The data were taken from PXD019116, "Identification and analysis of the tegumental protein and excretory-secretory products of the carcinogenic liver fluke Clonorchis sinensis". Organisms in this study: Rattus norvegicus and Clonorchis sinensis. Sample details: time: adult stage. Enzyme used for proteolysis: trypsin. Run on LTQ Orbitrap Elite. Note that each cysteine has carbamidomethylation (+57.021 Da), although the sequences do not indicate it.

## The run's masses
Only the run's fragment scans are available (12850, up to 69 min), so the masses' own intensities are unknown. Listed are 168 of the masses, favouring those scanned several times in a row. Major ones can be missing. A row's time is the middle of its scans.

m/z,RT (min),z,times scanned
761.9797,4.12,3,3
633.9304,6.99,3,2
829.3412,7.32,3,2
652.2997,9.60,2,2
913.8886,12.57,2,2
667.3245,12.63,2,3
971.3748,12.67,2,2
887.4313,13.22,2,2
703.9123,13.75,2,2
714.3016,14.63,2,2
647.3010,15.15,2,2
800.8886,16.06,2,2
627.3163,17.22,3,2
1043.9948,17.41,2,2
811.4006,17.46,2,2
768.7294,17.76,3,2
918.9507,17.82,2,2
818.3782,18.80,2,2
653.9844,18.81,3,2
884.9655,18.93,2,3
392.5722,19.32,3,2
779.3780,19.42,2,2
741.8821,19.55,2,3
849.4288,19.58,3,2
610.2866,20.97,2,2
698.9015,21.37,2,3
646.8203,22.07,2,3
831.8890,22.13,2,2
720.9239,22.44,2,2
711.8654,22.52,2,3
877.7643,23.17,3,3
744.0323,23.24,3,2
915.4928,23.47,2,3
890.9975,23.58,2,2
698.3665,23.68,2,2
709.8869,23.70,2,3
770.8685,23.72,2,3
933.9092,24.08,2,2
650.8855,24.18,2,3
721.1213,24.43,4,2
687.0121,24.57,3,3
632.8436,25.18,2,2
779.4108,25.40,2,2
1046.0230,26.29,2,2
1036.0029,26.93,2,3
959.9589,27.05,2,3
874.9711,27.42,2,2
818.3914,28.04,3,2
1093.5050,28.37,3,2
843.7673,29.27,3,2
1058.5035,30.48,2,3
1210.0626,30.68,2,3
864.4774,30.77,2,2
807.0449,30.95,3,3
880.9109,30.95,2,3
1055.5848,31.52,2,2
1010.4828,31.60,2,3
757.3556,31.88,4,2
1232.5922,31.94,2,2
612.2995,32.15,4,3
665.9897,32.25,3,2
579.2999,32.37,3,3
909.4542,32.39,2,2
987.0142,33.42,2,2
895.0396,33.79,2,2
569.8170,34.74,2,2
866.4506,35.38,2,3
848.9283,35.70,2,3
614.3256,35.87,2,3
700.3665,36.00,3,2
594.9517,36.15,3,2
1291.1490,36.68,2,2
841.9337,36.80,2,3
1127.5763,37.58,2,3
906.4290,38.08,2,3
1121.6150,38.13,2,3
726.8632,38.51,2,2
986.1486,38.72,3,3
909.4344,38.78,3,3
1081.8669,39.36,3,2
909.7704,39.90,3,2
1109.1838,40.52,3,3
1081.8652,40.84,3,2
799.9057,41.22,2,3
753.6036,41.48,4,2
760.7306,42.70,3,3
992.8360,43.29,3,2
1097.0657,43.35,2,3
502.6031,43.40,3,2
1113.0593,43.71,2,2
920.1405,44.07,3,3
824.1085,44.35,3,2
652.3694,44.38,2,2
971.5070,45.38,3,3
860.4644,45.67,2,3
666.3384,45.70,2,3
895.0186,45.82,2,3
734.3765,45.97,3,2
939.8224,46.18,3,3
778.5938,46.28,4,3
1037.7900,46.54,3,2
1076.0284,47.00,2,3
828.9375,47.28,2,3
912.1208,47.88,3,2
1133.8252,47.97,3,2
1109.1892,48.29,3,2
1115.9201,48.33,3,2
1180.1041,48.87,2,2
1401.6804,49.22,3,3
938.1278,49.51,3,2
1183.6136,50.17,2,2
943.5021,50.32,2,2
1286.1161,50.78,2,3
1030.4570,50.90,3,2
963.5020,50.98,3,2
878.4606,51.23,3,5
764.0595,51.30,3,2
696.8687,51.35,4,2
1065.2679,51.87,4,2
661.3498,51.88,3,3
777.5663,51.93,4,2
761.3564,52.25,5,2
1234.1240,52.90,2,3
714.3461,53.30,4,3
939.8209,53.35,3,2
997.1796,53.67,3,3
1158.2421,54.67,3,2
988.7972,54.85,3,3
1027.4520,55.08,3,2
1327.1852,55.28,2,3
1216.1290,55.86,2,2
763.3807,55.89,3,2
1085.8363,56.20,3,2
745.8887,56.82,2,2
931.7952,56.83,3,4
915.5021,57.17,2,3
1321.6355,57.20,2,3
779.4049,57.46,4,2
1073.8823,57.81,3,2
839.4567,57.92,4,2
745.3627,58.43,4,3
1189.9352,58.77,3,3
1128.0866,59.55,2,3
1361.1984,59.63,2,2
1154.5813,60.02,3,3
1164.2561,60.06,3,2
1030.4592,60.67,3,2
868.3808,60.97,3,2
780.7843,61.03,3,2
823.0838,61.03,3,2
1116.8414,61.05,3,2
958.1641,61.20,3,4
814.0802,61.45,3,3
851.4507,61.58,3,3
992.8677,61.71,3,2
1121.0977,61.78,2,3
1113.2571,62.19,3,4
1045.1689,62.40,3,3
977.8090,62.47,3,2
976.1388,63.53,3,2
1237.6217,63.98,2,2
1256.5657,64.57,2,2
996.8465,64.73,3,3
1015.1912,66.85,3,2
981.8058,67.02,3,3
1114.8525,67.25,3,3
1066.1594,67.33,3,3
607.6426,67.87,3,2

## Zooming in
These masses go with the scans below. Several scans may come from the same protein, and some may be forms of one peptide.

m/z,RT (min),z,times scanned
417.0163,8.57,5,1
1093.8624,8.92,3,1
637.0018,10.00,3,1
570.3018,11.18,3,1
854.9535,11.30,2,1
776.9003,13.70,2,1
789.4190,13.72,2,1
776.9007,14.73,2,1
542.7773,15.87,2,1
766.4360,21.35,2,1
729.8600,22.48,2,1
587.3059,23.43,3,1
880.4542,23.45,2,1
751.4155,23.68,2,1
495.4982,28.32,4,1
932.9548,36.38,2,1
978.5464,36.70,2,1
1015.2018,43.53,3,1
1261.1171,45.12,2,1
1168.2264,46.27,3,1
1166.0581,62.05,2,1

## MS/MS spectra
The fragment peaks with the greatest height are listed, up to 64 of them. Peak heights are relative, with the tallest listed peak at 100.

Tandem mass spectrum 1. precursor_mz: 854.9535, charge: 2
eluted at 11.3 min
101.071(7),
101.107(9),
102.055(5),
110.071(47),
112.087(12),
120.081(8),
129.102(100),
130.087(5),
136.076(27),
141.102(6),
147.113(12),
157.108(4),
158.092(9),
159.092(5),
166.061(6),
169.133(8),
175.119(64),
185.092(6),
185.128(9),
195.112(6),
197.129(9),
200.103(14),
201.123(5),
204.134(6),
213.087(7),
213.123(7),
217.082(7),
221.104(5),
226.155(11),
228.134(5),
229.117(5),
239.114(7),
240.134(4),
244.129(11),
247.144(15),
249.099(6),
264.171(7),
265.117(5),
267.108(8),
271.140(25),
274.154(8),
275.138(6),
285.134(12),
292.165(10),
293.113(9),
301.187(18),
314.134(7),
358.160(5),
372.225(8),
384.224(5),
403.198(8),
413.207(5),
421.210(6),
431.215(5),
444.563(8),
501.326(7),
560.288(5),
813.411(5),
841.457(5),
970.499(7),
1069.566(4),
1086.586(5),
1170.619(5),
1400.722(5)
Peptide call: KYETTVEVEELGRR (90%)
Fragment ions: 101.107 = a1, 102.055 = immonium E, 112.087 = immonium R-NH3, 136.076 = immonium Y, 157.108 = y1-H2O, 158.092 = y1-NH3, 175.119 = y1, 264.171 = a2, 274.154 = b2-H2O, 275.138 = b2-NH3, 292.165 = b2, 358.160 = EVE internal, 403.198 = b3-H2O, 421.210 = b3, 431.215 = ETTV internal, 501.326 = y4, 841.457 = y7-NH3, 970.499 = y8-NH3, 1069.566 = y9-NH3, 1086.586 = y9, 1170.619 = y10-NH3

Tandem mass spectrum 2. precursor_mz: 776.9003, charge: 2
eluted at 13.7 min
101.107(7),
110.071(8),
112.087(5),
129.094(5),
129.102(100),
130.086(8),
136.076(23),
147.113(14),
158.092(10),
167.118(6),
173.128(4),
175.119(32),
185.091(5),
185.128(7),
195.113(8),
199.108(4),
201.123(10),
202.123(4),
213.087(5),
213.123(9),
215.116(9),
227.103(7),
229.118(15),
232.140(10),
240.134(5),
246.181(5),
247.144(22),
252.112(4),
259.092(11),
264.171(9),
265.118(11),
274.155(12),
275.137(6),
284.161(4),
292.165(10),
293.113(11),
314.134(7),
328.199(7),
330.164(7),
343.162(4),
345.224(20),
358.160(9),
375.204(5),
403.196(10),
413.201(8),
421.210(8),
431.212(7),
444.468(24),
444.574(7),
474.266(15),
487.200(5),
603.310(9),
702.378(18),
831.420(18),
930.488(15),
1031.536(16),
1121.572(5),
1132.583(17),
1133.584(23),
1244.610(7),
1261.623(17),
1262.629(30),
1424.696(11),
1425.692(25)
Compared with scan 1, the neutral mass is about 156.11 Da lighter. Shared peaks include scan 1's b2, b3 and y1. Moved by the same mass: that scan's y4 to 345.224 (y3 here), y9 to 930.488 (y8 here).
Peptide call: KYETTVEVEELGR (99%)
Fragment ions: 101.107 = a1, 112.087 = immonium R-NH3, 136.076 = immonium Y, 158.092 = y1-NH3, 173.128 = TV-CO internal, 175.119 = y1, 201.123 = TV internal, 215.116 = y2-NH3, 229.118 = VE internal, 232.140 = y2, 259.092 = EE internal, 264.171 = a2, 265.118 = YE-CO internal, 274.155 = b2-H2O, 275.137 = b2-NH3, 292.165 = b2, 293.113 = YE internal, 328.199 = y3-NH3, 330.164 = TVE internal, 345.224 = y3, 358.160 = EVE internal, 403.196 = b3-H2O, 421.210 = b3, 431.212 = ETTV internal, 474.266 = y4, 487.200 = EVEE internal, 603.310 = y5, 702.378 = y6, 831.420 = y7, 930.488 = y8, 1031.536 = y9, 1132.583 = y10, 1133.584 = y10 isotope, 1244.610 = y11-NH3, 1261.623 = y11, 1424.696 = y12

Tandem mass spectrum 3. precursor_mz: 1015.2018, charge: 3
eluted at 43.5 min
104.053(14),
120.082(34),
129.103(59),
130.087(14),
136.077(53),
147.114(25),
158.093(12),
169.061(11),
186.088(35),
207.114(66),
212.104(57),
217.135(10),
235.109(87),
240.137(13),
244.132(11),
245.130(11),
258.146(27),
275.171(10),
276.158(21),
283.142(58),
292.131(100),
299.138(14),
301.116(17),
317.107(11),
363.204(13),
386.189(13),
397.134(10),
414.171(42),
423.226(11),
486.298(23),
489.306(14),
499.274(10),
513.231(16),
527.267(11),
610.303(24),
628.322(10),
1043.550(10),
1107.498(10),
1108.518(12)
Peptide call: no peptide assigned

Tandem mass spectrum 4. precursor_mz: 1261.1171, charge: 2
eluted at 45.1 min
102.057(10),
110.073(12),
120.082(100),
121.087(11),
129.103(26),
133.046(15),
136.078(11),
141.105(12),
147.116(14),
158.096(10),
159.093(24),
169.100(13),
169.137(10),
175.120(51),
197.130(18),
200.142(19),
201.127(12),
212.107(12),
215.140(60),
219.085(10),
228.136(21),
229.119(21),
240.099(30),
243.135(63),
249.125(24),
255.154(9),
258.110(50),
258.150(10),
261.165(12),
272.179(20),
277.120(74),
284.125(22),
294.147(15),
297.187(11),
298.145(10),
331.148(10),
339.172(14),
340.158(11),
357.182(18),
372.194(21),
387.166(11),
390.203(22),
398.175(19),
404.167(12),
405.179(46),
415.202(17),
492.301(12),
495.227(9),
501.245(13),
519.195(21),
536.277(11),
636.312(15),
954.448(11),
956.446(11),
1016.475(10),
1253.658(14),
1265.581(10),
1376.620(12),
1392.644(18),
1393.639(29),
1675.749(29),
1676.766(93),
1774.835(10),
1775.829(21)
Peptide call: unknown

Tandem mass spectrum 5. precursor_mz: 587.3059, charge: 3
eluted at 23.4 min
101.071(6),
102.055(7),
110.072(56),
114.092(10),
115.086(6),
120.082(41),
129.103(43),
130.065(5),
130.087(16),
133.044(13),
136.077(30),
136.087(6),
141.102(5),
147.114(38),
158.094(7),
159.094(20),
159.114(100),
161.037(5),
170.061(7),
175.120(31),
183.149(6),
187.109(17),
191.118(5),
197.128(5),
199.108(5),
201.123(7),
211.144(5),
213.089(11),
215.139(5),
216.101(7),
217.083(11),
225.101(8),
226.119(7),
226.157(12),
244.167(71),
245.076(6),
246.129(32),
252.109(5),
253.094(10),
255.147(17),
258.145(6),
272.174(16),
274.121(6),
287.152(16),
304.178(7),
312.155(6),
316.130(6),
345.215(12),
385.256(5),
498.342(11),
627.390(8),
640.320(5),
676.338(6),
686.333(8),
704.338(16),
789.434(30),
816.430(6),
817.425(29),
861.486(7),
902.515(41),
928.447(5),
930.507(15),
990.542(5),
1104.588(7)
Peptide call: SVAFDHNQAYELLPR (99%)
Fragment ions: 101.071 = immonium Q, 102.055 = immonium E, 110.072 = immonium H, 120.082 = immonium F, 136.077 = immonium Y, 158.094 = y1-NH3, 159.114 = a2, 175.120 = y1, 187.109 = b2, 255.147 = y2-NH3, 258.145 = b3, 272.174 = y2, 385.256 = y3, 498.342 = y4, 627.390 = y5, 861.486 = y7

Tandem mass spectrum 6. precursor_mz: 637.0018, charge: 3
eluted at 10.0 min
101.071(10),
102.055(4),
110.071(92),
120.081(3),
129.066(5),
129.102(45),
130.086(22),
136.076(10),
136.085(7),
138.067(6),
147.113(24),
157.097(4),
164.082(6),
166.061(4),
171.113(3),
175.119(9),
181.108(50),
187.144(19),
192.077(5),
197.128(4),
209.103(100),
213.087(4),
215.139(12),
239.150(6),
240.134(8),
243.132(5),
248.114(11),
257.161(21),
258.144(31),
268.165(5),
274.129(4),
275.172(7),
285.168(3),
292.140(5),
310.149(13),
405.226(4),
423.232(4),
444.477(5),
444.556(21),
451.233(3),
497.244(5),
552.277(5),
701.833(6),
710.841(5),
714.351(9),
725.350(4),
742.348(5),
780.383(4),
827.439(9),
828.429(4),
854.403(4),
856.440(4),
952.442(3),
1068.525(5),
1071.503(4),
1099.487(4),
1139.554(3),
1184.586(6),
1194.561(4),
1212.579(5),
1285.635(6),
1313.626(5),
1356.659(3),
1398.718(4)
Peptide call: HATIELDQRPDGSTIQK (99%)
Fragment ions: 101.071 = immonium Q, 102.055 = immonium E, 110.071 = immonium H, 129.102 = y1-H2O, 130.086 = y1-NH3, 147.113 = y1, 181.108 = a2, 187.144 = TI-CO internal, 197.128 = TI-H2O internal, 209.103 = b2, 213.087 = PD internal, 215.139 = TI internal, 243.132 = IE internal, 257.161 = y2-H2O, 258.144 = y2-NH3, 275.172 = y2, 285.168 = QR internal, 292.140 = b3-H2O, 310.149 = b3, 405.226 = b4-H2O, 423.232 = b4, 497.244 = DQRP internal, 552.277 = b5, 701.833 = b13-H2O^2+, 710.841 = b13^2+, 780.383 = b7, 827.439 = y8-H2O

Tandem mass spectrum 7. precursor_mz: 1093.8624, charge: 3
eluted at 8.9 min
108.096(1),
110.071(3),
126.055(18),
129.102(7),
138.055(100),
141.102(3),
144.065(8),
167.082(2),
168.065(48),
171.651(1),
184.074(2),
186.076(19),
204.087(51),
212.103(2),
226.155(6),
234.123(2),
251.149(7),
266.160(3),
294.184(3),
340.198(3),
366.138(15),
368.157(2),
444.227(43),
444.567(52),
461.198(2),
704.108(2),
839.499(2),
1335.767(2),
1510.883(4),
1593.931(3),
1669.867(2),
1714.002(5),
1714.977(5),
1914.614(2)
Peptide call: no reliable match

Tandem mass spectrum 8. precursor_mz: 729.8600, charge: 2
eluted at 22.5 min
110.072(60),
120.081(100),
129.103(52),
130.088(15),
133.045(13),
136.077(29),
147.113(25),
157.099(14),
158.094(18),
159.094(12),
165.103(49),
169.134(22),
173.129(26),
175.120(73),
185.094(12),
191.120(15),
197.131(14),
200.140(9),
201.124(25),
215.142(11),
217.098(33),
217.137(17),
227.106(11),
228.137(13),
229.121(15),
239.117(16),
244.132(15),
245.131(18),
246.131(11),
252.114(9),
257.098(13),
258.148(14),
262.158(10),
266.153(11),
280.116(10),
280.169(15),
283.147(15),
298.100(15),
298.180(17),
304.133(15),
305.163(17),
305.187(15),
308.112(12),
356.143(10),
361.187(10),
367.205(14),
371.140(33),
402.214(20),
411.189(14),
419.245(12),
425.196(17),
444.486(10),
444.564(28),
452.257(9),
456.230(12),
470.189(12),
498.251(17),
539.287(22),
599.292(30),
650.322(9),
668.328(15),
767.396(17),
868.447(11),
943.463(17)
Peptide call: FCSPVTVESFGTK (99%)
Fragment ions: 120.081 = immonium F, 129.103 = y1-H2O, 130.088 = y1-NH3, 133.045 = immonium C(cam), 147.113 = y1, 280.116 = a2, 280.169 = PVT-H2O internal, 298.180 = PVT internal, 305.187 = y3, 308.112 = b2, 452.257 = y4, 539.287 = y5, 650.322 = y6-H2O, 668.328 = y6, 767.396 = y7, 868.447 = y8

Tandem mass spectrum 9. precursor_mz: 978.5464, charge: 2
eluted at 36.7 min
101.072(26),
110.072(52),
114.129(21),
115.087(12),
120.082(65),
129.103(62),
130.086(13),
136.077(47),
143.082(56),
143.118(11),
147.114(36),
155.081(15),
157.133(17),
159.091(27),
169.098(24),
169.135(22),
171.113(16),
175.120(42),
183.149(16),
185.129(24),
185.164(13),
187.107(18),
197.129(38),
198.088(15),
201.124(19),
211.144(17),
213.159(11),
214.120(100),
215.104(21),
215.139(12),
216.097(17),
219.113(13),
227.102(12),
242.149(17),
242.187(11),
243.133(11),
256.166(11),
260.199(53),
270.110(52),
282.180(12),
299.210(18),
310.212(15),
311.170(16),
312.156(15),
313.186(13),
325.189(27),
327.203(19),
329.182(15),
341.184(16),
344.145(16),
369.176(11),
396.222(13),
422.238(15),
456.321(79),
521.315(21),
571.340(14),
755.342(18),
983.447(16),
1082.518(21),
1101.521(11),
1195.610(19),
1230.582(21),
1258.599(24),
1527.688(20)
Peptide call: AAALQSLLTGSASVDDPVLK (75%); alternatively none of these (25%)
Fragment ions: 101.072 = immonium Q, 115.087 = a2, 129.103 = y1-H2O, 130.086 = y1-NH3, 143.082 = b2, 147.114 = y1, 198.088 = GSA-H2O internal, 214.120 = b3, 216.097 = GSA internal, 242.187 = y2-H2O, 256.166 = AAL internal, 260.199 = y2, 299.210 = a4, 312.156 = DPV internal, 313.186 = ALQ internal, 327.203 = b4, 329.182 = LQS internal, 456.321 = y4

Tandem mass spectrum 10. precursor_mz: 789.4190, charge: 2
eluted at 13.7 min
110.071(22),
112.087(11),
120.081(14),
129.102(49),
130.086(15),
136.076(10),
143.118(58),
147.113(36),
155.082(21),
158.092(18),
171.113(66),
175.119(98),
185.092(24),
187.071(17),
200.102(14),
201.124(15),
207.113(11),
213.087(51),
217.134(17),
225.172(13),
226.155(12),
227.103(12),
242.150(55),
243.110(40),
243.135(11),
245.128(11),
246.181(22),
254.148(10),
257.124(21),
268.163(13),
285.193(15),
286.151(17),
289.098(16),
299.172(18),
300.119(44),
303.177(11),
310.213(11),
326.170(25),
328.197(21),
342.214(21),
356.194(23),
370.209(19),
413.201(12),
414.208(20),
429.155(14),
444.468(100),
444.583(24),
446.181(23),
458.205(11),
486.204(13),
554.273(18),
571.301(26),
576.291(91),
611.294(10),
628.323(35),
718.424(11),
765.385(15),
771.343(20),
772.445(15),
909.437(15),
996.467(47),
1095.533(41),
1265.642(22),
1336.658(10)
Peptide call: GIAAGIVSGSHGPPAMR (99%)
Fragment ions: 110.071 = immonium H, 112.087 = immonium R-NH3, 143.118 = a2, 158.092 = y1-NH3, 171.113 = b2, 175.119 = y1, 200.102 = AAG internal, 242.150 = b3, 342.214 = a5, 370.209 = b5, 554.273 = y5-NH3, 571.301 = y5, 611.294 = y6-NH3, 628.323 = y6, 765.385 = y7, 909.437 = y9, 996.467 = y10, 1095.533 = y11, 1265.642 = y13

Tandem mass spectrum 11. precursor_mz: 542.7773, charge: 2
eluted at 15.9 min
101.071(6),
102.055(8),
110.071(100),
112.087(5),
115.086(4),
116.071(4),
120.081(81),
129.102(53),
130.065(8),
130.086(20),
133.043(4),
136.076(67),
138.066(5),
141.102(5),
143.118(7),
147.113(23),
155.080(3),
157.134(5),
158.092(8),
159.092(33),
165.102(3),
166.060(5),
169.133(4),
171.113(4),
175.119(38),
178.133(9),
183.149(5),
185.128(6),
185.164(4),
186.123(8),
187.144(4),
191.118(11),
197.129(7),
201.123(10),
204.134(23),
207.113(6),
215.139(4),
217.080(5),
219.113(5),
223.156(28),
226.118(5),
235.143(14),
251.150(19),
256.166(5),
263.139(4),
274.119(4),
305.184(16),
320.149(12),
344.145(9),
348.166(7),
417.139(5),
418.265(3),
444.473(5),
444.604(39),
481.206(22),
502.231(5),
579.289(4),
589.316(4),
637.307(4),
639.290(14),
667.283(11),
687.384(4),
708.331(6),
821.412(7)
Peptide call: HLDDWITGK (99%)
Fragment ions: 110.071 = immonium H, 129.102 = y1-H2O, 130.086 = y1-NH3, 147.113 = y1, 159.092 = immonium W, 186.123 = y2-H2O, 201.123 = y4-NH3^2+, 204.134 = y2, 223.156 = a2, 251.150 = b2, 305.184 = y3, 344.145 = LDD internal, 348.166 = b3-H2O, 417.139 = DDW internal, 418.265 = y4, 481.206 = b4, 639.290 = a5, 667.283 = b5

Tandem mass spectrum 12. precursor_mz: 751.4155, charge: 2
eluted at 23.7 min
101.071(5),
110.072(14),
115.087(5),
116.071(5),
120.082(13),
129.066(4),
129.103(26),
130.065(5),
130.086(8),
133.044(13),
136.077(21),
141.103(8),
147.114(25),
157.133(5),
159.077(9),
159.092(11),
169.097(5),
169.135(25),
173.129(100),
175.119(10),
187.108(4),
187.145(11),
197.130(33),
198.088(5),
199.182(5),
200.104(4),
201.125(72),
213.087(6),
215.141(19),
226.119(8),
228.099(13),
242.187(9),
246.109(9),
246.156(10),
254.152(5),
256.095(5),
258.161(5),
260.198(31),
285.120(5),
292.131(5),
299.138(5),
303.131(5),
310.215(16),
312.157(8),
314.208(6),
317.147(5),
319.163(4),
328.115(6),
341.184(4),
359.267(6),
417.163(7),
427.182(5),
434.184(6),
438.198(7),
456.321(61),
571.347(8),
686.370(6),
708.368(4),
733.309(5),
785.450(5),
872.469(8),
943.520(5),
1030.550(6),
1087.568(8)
Peptide call: SLLTGSASVDDPVLK (99%)
Fragment ions: 129.103 = y1-H2O, 130.086 = y1-NH3, 147.114 = y1, 159.077 = TG internal, 169.097 = SV-H2O internal, 169.135 = PV-CO internal, 173.129 = a2, 187.108 = SV internal, 187.145 = LT-CO internal, 197.130 = PV internal, 201.125 = b2, 213.087 = DP internal, 215.141 = LT internal, 228.099 = TGS-H2O internal, 242.187 = y2-H2O, 246.109 = TGS internal, 260.198 = y2, 303.131 = GSAS internal, 310.215 = PVL internal, 312.157 = DPV internal, 314.208 = b3, 317.147 = TGSA internal, 328.115 = DDP internal, 359.267 = y3, 417.163 = SVDD internal, 427.182 = VDDP internal, 456.321 = y4, 571.347 = y5, 686.370 = y6, 785.450 = y7, 872.469 = y8, 943.520 = y9, 1030.550 = y10, 1087.568 = y11

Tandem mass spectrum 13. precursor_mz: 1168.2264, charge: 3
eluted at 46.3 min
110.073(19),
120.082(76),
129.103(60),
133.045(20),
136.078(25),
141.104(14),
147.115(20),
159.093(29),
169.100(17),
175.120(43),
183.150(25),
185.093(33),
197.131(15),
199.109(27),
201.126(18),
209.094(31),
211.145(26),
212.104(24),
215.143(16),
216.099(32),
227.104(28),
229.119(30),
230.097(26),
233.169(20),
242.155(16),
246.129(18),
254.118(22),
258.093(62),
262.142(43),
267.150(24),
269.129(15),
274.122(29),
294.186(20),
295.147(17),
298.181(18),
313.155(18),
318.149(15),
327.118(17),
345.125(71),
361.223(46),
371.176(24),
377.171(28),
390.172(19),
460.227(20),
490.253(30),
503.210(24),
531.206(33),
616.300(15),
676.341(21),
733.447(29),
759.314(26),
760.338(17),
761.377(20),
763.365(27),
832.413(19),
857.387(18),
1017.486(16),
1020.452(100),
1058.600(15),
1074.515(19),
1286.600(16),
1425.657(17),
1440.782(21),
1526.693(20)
Peptide call: unassigned

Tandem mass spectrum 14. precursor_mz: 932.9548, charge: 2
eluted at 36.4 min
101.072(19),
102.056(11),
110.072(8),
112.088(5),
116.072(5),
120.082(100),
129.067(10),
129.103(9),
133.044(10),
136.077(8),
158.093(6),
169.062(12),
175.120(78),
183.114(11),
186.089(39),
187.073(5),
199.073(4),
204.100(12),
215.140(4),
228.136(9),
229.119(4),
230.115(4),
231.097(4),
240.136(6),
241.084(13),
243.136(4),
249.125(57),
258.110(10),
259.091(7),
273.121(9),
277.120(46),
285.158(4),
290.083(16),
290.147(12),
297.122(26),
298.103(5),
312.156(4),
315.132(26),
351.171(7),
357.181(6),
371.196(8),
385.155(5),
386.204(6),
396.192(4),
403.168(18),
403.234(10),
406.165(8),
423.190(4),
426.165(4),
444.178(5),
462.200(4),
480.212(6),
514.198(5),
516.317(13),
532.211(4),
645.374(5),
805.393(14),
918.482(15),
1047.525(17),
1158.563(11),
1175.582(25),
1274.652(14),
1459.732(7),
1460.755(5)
Peptide call: FEEGQVQELCEIIDR (99%)
Fragment ions: 101.072 = immonium Q, 102.056 = immonium E, 112.088 = immonium R-NH3, 120.082 = immonium F, 133.044 = immonium C(cam), 158.093 = y1-NH3, 169.062 = EG-H2O internal, 175.120 = y1, 186.089 = GQ internal, 187.073 = EG internal, 215.140 = EL-CO internal, 228.136 = QV internal, 229.119 = ID internal, 230.115 = QE-CO internal, 243.136 = EL internal, 249.125 = a2, 258.110 = QE internal, 273.121 = y2-NH3, 277.120 = b2, 285.158 = GQV internal, 290.083 = CE internal, 290.147 = y2, 297.122 = EGQ-H2O internal, 315.132 = EGQ internal, 357.181 = VQE internal, 371.196 = QEL internal, 385.155 = ELC-H2O internal, 386.204 = y3-NH3, 403.168 = ELC internal, 403.234 = y3, 406.165 = b3, 444.178 = EEGQ internal, 516.317 = y4, 532.211 = ELCE internal, 805.393 = y6, 918.482 = y7, 1047.525 = y8, 1158.563 = y9-NH3, 1175.582 = y9, 1274.652 = y10, 1459.732 = y12

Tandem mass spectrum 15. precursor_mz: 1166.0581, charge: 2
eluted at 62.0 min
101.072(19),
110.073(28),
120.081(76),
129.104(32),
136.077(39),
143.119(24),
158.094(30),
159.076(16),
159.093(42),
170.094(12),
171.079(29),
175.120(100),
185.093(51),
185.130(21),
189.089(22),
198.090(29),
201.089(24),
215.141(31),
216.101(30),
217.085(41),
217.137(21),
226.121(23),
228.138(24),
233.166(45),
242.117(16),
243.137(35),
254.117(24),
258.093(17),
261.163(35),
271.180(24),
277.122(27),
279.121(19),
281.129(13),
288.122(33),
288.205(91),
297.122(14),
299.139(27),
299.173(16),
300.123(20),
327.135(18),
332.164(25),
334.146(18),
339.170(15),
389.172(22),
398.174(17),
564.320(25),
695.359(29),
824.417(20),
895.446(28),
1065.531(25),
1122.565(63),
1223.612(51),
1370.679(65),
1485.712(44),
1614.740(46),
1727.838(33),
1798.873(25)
Peptide call: GGTTSEALEDFTGGIAEMFELR (99%)
Fragment ions: 120.081 = immonium F, 158.094 = y1-NH3, 159.076 = GT internal, 171.079 = TS-H2O internal, 175.120 = y1, 185.130 = AL internal, 189.089 = TS internal, 198.090 = b3-H2O, 201.089 = EA internal, 215.141 = LE-CO internal, 216.101 = b3, 217.085 = SE internal, 243.137 = LE internal, 271.180 = y2-NH3, 277.122 = FE internal, 288.122 = SEA internal, 288.205 = y2, 299.139 = b4-H2O, 299.173 = GGIA internal, 564.320 = y4, 695.359 = y5, 895.446 = y7, 1065.531 = y9, 1122.565 = y10, 1223.612 = y11, 1370.679 = y12, 1485.712 = y13, 1614.740 = y14, 1727.838 = y15, 1798.873 = y16

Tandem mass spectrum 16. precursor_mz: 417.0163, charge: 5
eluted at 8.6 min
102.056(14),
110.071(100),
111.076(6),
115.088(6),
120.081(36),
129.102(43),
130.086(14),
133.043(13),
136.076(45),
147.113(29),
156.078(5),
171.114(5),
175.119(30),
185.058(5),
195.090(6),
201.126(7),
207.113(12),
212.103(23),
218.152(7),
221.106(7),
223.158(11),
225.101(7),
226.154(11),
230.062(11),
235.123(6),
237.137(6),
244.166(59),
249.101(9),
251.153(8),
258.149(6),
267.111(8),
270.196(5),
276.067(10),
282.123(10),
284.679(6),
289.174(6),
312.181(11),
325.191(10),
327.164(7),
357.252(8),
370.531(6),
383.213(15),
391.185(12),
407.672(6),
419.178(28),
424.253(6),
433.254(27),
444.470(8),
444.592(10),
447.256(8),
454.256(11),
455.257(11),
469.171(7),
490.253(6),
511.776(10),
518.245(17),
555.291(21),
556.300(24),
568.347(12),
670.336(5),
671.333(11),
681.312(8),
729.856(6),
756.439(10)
Peptide call: SKRPTVSHESFSDEHIPK (90%)
Fragment ions: 102.056 = immonium E, 110.071 = immonium H, 111.076 = immonium H isotope, 120.081 = immonium F, 129.102 = y1-H2O, 130.086 = y1-NH3, 147.113 = y1, 226.154 = y2-H2O, 244.166 = y2, 312.181 = y5^2+, 357.252 = y3, 370.531 = b10^3+, 447.256 = b8^2+, 469.171 = SDEH internal, 511.776 = b9^2+, 555.291 = b10^2+, 729.856 = b13^2+, 756.439 = b7

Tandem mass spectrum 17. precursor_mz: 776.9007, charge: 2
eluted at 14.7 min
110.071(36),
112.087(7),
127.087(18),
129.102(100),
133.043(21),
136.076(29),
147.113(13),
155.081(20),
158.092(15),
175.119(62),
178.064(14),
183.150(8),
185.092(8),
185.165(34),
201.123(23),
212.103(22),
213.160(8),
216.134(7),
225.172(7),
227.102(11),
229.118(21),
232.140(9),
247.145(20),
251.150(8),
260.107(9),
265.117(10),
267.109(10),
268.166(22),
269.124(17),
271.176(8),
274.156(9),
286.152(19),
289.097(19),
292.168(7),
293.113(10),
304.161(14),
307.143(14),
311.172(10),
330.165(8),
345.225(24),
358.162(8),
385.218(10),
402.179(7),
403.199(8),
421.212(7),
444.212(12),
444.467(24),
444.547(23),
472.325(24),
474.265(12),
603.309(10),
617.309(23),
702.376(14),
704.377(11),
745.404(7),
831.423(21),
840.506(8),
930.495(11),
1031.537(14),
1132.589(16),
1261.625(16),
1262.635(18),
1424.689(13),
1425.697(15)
The same precursor as scan 2. The peaks in common include that scan's y5, y6, y7, y8, y9, y10, y11 and y12.
Peptide call: KYETTVEVEELGR (99%)
Fragment ions: 112.087 = immonium R-NH3, 136.076 = immonium Y, 158.092 = y1-NH3, 175.119 = y1, 232.140 = y2, 274.156 = b2-H2O, 292.168 = b2, 330.165 = TVE internal, 345.225 = y3, 358.162 = EVE internal, 403.199 = b3-H2O, 421.212 = b3, 474.265 = y4, 603.309 = y5, 702.376 = y6, 831.423 = y7, 930.495 = y8, 1031.537 = y9, 1132.589 = y10, 1261.625 = y11, 1262.635 = y11 isotope, 1424.689 = y12, 1425.697 = y12 isotope

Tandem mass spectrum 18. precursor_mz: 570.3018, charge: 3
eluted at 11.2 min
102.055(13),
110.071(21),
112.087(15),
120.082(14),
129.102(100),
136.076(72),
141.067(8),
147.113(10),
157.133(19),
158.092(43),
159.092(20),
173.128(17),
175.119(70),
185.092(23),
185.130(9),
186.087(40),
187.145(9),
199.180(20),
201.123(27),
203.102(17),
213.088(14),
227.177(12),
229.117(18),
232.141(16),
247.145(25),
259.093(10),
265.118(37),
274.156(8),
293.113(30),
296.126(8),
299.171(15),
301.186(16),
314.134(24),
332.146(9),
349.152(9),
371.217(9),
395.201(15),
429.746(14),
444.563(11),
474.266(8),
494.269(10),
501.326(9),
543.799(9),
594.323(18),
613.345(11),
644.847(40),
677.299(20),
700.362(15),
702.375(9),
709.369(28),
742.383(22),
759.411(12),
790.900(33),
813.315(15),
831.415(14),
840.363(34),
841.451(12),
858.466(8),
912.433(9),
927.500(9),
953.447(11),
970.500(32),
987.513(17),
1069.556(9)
Relative to scan 17, the neutral mass is about 156.10 Da heavier. Recurring here: scan 17's y1. Shifted by that mass: that scan's y3 to 501.326 (y4 here), y5 to 759.411 (y6 here), y7 to 987.513 (y8 here).
Peptide call: KYETTVEVEELGRR (99%)
Fragment ions: 102.055 = immonium E, 112.087 = immonium R-NH3, 136.076 = immonium Y, 158.092 = y1-NH3, 175.119 = y1, 274.156 = b2-H2O, 314.134 = ETT-H2O internal, 332.146 = ETT internal, 371.217 = y3-NH3, 429.746 = y7^2+, 494.269 = y8^2+, 501.326 = y4, 543.799 = y9^2+, 594.323 = y10^2+, 613.345 = y5-NH3, 644.847 = y11^2+, 700.362 = y12-H2O^2+, 709.369 = y12^2+, 742.383 = y6-NH3, 759.411 = y6, 790.900 = y13^2+, 841.451 = y7-NH3, 970.500 = y8-NH3, 987.513 = y8, 1069.556 = y9-NH3

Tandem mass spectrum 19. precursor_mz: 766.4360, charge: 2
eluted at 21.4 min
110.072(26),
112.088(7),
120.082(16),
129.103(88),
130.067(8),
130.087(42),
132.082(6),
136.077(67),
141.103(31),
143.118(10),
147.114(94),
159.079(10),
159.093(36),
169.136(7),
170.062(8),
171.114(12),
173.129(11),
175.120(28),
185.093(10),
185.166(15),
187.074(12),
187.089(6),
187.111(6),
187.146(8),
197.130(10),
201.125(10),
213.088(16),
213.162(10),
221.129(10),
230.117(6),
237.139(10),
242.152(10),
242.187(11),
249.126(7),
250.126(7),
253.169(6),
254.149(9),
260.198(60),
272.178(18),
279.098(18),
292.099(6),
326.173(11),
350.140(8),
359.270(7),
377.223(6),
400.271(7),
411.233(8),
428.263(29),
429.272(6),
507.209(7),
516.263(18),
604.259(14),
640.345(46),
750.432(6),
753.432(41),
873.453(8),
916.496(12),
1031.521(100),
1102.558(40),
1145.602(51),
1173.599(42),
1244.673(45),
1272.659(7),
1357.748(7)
Peptide call: GTLRPDLYDAAVLK (99%)
Fragment ions: 112.088 = immonium R-NH3, 129.103 = y1-H2O, 130.087 = y1-NH3, 136.077 = immonium Y, 143.118 = AV-CO internal, 147.114 = y1, 159.079 = b2, 171.114 = AV internal, 185.093 = PD-CO internal, 185.166 = VL-CO internal, 187.074 = DA internal, 213.088 = PD internal, 213.162 = VL internal, 242.152 = AAV internal, 242.187 = y2-H2O, 254.149 = b3-H2O, 260.198 = y2, 279.098 = YD internal, 326.173 = PDL internal, 359.270 = y3, 377.223 = b7^2+, 400.271 = a4, 411.233 = b4-NH3, 428.263 = b4, 507.209 = DLYD internal, 516.263 = b9^2+, 640.345 = b6, 753.432 = b7, 916.496 = b8, 1031.521 = b9, 1102.558 = b10, 1145.602 = a11, 1173.599 = b11, 1244.673 = a12, 1272.659 = b12

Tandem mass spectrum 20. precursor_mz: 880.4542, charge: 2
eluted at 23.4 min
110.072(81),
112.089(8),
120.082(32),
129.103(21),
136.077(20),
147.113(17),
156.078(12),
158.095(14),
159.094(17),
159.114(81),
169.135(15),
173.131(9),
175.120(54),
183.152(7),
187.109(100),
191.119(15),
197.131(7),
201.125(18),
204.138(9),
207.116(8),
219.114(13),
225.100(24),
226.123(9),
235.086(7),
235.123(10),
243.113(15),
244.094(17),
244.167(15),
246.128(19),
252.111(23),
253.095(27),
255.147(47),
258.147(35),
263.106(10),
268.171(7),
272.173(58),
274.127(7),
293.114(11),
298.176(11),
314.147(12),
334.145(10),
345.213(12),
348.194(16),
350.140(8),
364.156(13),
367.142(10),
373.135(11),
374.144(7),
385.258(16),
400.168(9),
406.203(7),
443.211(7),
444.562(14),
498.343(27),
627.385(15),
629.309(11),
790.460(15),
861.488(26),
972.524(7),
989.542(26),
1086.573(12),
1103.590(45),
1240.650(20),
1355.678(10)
The same neutral mass as scan 5, in a different charge state and at about the same time. Recurring here: that scan's b2, b3, y1, y2, y3, y4, y5 and y7.
Peptide call: SVAFDHNQAYELLPR (99%)
Fragment ions: 110.072 = immonium H, 112.089 = immonium R-NH3, 120.082 = immonium F, 136.077 = immonium Y, 158.095 = y1-NH3, 159.114 = a2, 175.120 = y1, 187.109 = b2, 191.119 = AF-CO internal, 219.114 = AF internal, 225.100 = DH-CO internal, 252.111 = HN internal, 253.095 = DH internal, 255.147 = y2-NH3, 258.147 = b3, 263.106 = FD internal, 272.173 = y2, 293.114 = YE internal, 314.147 = NQA internal, 385.258 = y3, 406.203 = YEL internal, 498.343 = y4, 627.385 = y5, 861.488 = y7, 972.524 = y8-NH3, 989.542 = y8, 1086.573 = y9-NH3, 1103.590 = y9, 1240.650 = y10, 1355.678 = y11

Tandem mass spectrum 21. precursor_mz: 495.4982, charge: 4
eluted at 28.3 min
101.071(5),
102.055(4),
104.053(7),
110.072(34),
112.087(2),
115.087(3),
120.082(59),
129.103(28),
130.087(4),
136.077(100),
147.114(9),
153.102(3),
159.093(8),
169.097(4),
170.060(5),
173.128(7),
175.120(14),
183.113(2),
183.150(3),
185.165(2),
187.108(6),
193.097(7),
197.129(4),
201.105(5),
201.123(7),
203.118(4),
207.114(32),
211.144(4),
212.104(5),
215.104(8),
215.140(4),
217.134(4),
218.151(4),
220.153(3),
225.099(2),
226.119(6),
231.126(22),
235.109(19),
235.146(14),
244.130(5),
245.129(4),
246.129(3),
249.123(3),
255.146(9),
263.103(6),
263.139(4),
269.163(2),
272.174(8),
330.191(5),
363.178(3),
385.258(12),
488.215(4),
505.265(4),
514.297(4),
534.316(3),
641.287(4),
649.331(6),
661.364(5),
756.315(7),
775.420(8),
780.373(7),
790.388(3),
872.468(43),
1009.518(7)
Peptide call: AYVDFMDKHPNFELPR (99%)
Fragment ions: 102.055 = immonium E, 104.053 = immonium M, 110.072 = immonium H, 112.087 = immonium R-NH3, 120.082 = immonium F, 136.077 = immonium Y, 175.120 = y1, 183.150 = LP-CO internal, 187.108 = VD-CO internal, 207.114 = a2, 211.144 = LP internal, 212.104 = PN internal, 215.104 = VD internal, 235.109 = b2, 235.146 = YV-CO internal, 244.130 = DK internal, 255.146 = y2-NH3, 263.103 = DF internal, 263.139 = YV internal, 272.174 = y2, 385.258 = y3, 488.215 = PNFE internal, 505.265 = y8^2+, 514.297 = y4, 661.364 = y5, 775.420 = y6, 872.468 = y7, 1009.518 = y8

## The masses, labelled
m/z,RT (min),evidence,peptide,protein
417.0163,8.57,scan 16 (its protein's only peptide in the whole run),SKRPTVSHESFSDEHIPK,Cathepsin B-like cysteine proteinase (H2KQ26) (rests on one peptide)
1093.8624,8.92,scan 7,unknown,-
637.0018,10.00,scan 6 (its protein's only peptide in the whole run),HATIELDQRPDGSTIQK,thioredoxin-disulfide reductase (NADPH) (A0A8T1MIR8) (rests on one peptide)
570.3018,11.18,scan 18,KYETTVEVEELGRR,Cystathionine beta-synthase (A0A8T1MXP9)
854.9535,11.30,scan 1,KYETTVEVEELGRR,Cystathionine beta-synthase (A0A8T1MXP9)
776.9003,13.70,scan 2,KYETTVEVEELGR,Cystathionine beta-synthase (A0A8T1MXP9)
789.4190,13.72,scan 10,GIAAGIVSGSHGPPAMR,Uncharacterized protein (A0A8T1M1W5)
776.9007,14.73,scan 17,KYETTVEVEELGR,Cystathionine beta-synthase (A0A8T1MXP9)
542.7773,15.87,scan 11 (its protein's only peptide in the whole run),HLDDWITGK,Clonorporin 1 (G7YCV4) (rests on one peptide)
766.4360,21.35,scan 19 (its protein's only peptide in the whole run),GTLRPDLYDAAVLK,Signal peptidase complex subunit 2 (B5G4Y6) (rests on one peptide)
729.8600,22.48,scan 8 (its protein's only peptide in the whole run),FCSPVTVESFGTK,Protein quiver (A0A8T1LY16) (rests on one peptide)
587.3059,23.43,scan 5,SVAFDHNQAYELLPR,Uncharacterized protein (A0A8T1MPT3)
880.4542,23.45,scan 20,SVAFDHNQAYELLPR,Uncharacterized protein (A0A8T1MPT3)
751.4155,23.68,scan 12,SLLTGSASVDDPVLK,Cystathionine beta-synthase (A0A8T1MXP9)
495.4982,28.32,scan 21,AYVDFMDKHPNFELPR,Uncharacterized protein (A0A8T1M1W5)
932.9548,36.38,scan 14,FEEGQVQELCEIIDR,Uncharacterized protein (A0A8T1MPT3)
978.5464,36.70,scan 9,AAALQSLLTGSASVDDPVLK (uncertain),"Cystathionine beta-synthase (A0A8T1MXP9), if the peptide is right"
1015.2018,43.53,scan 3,unknown,-
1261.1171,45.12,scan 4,unknown,-
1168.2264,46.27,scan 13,unknown,-
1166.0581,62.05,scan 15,GGTTSEALEDFTGGIAEMFELR,Calpain-B (G7YU18)

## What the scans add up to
- Scans 1, 2, 12, 17 and 18: 3 peptides of Cystathionine beta-synthase (CSKR_113696, A0A8T1MXP9). These scans cover residues 438-452 and 460-473 of its 504 residues. Scan 9 may belong here too.
- Scans 5, 14 and 20: 2 peptides of Uncharacterized protein (CSKR_105322, A0A8T1MPT3). These scans cover residues 33-47 and 120-134 of its 358 residues.
- Scans 10 and 21: 2 peptides of Uncharacterized protein (CSKR_110528, A0A8T1M1W5). These scans cover residues 95-111 and 127-142 of its 174 residues.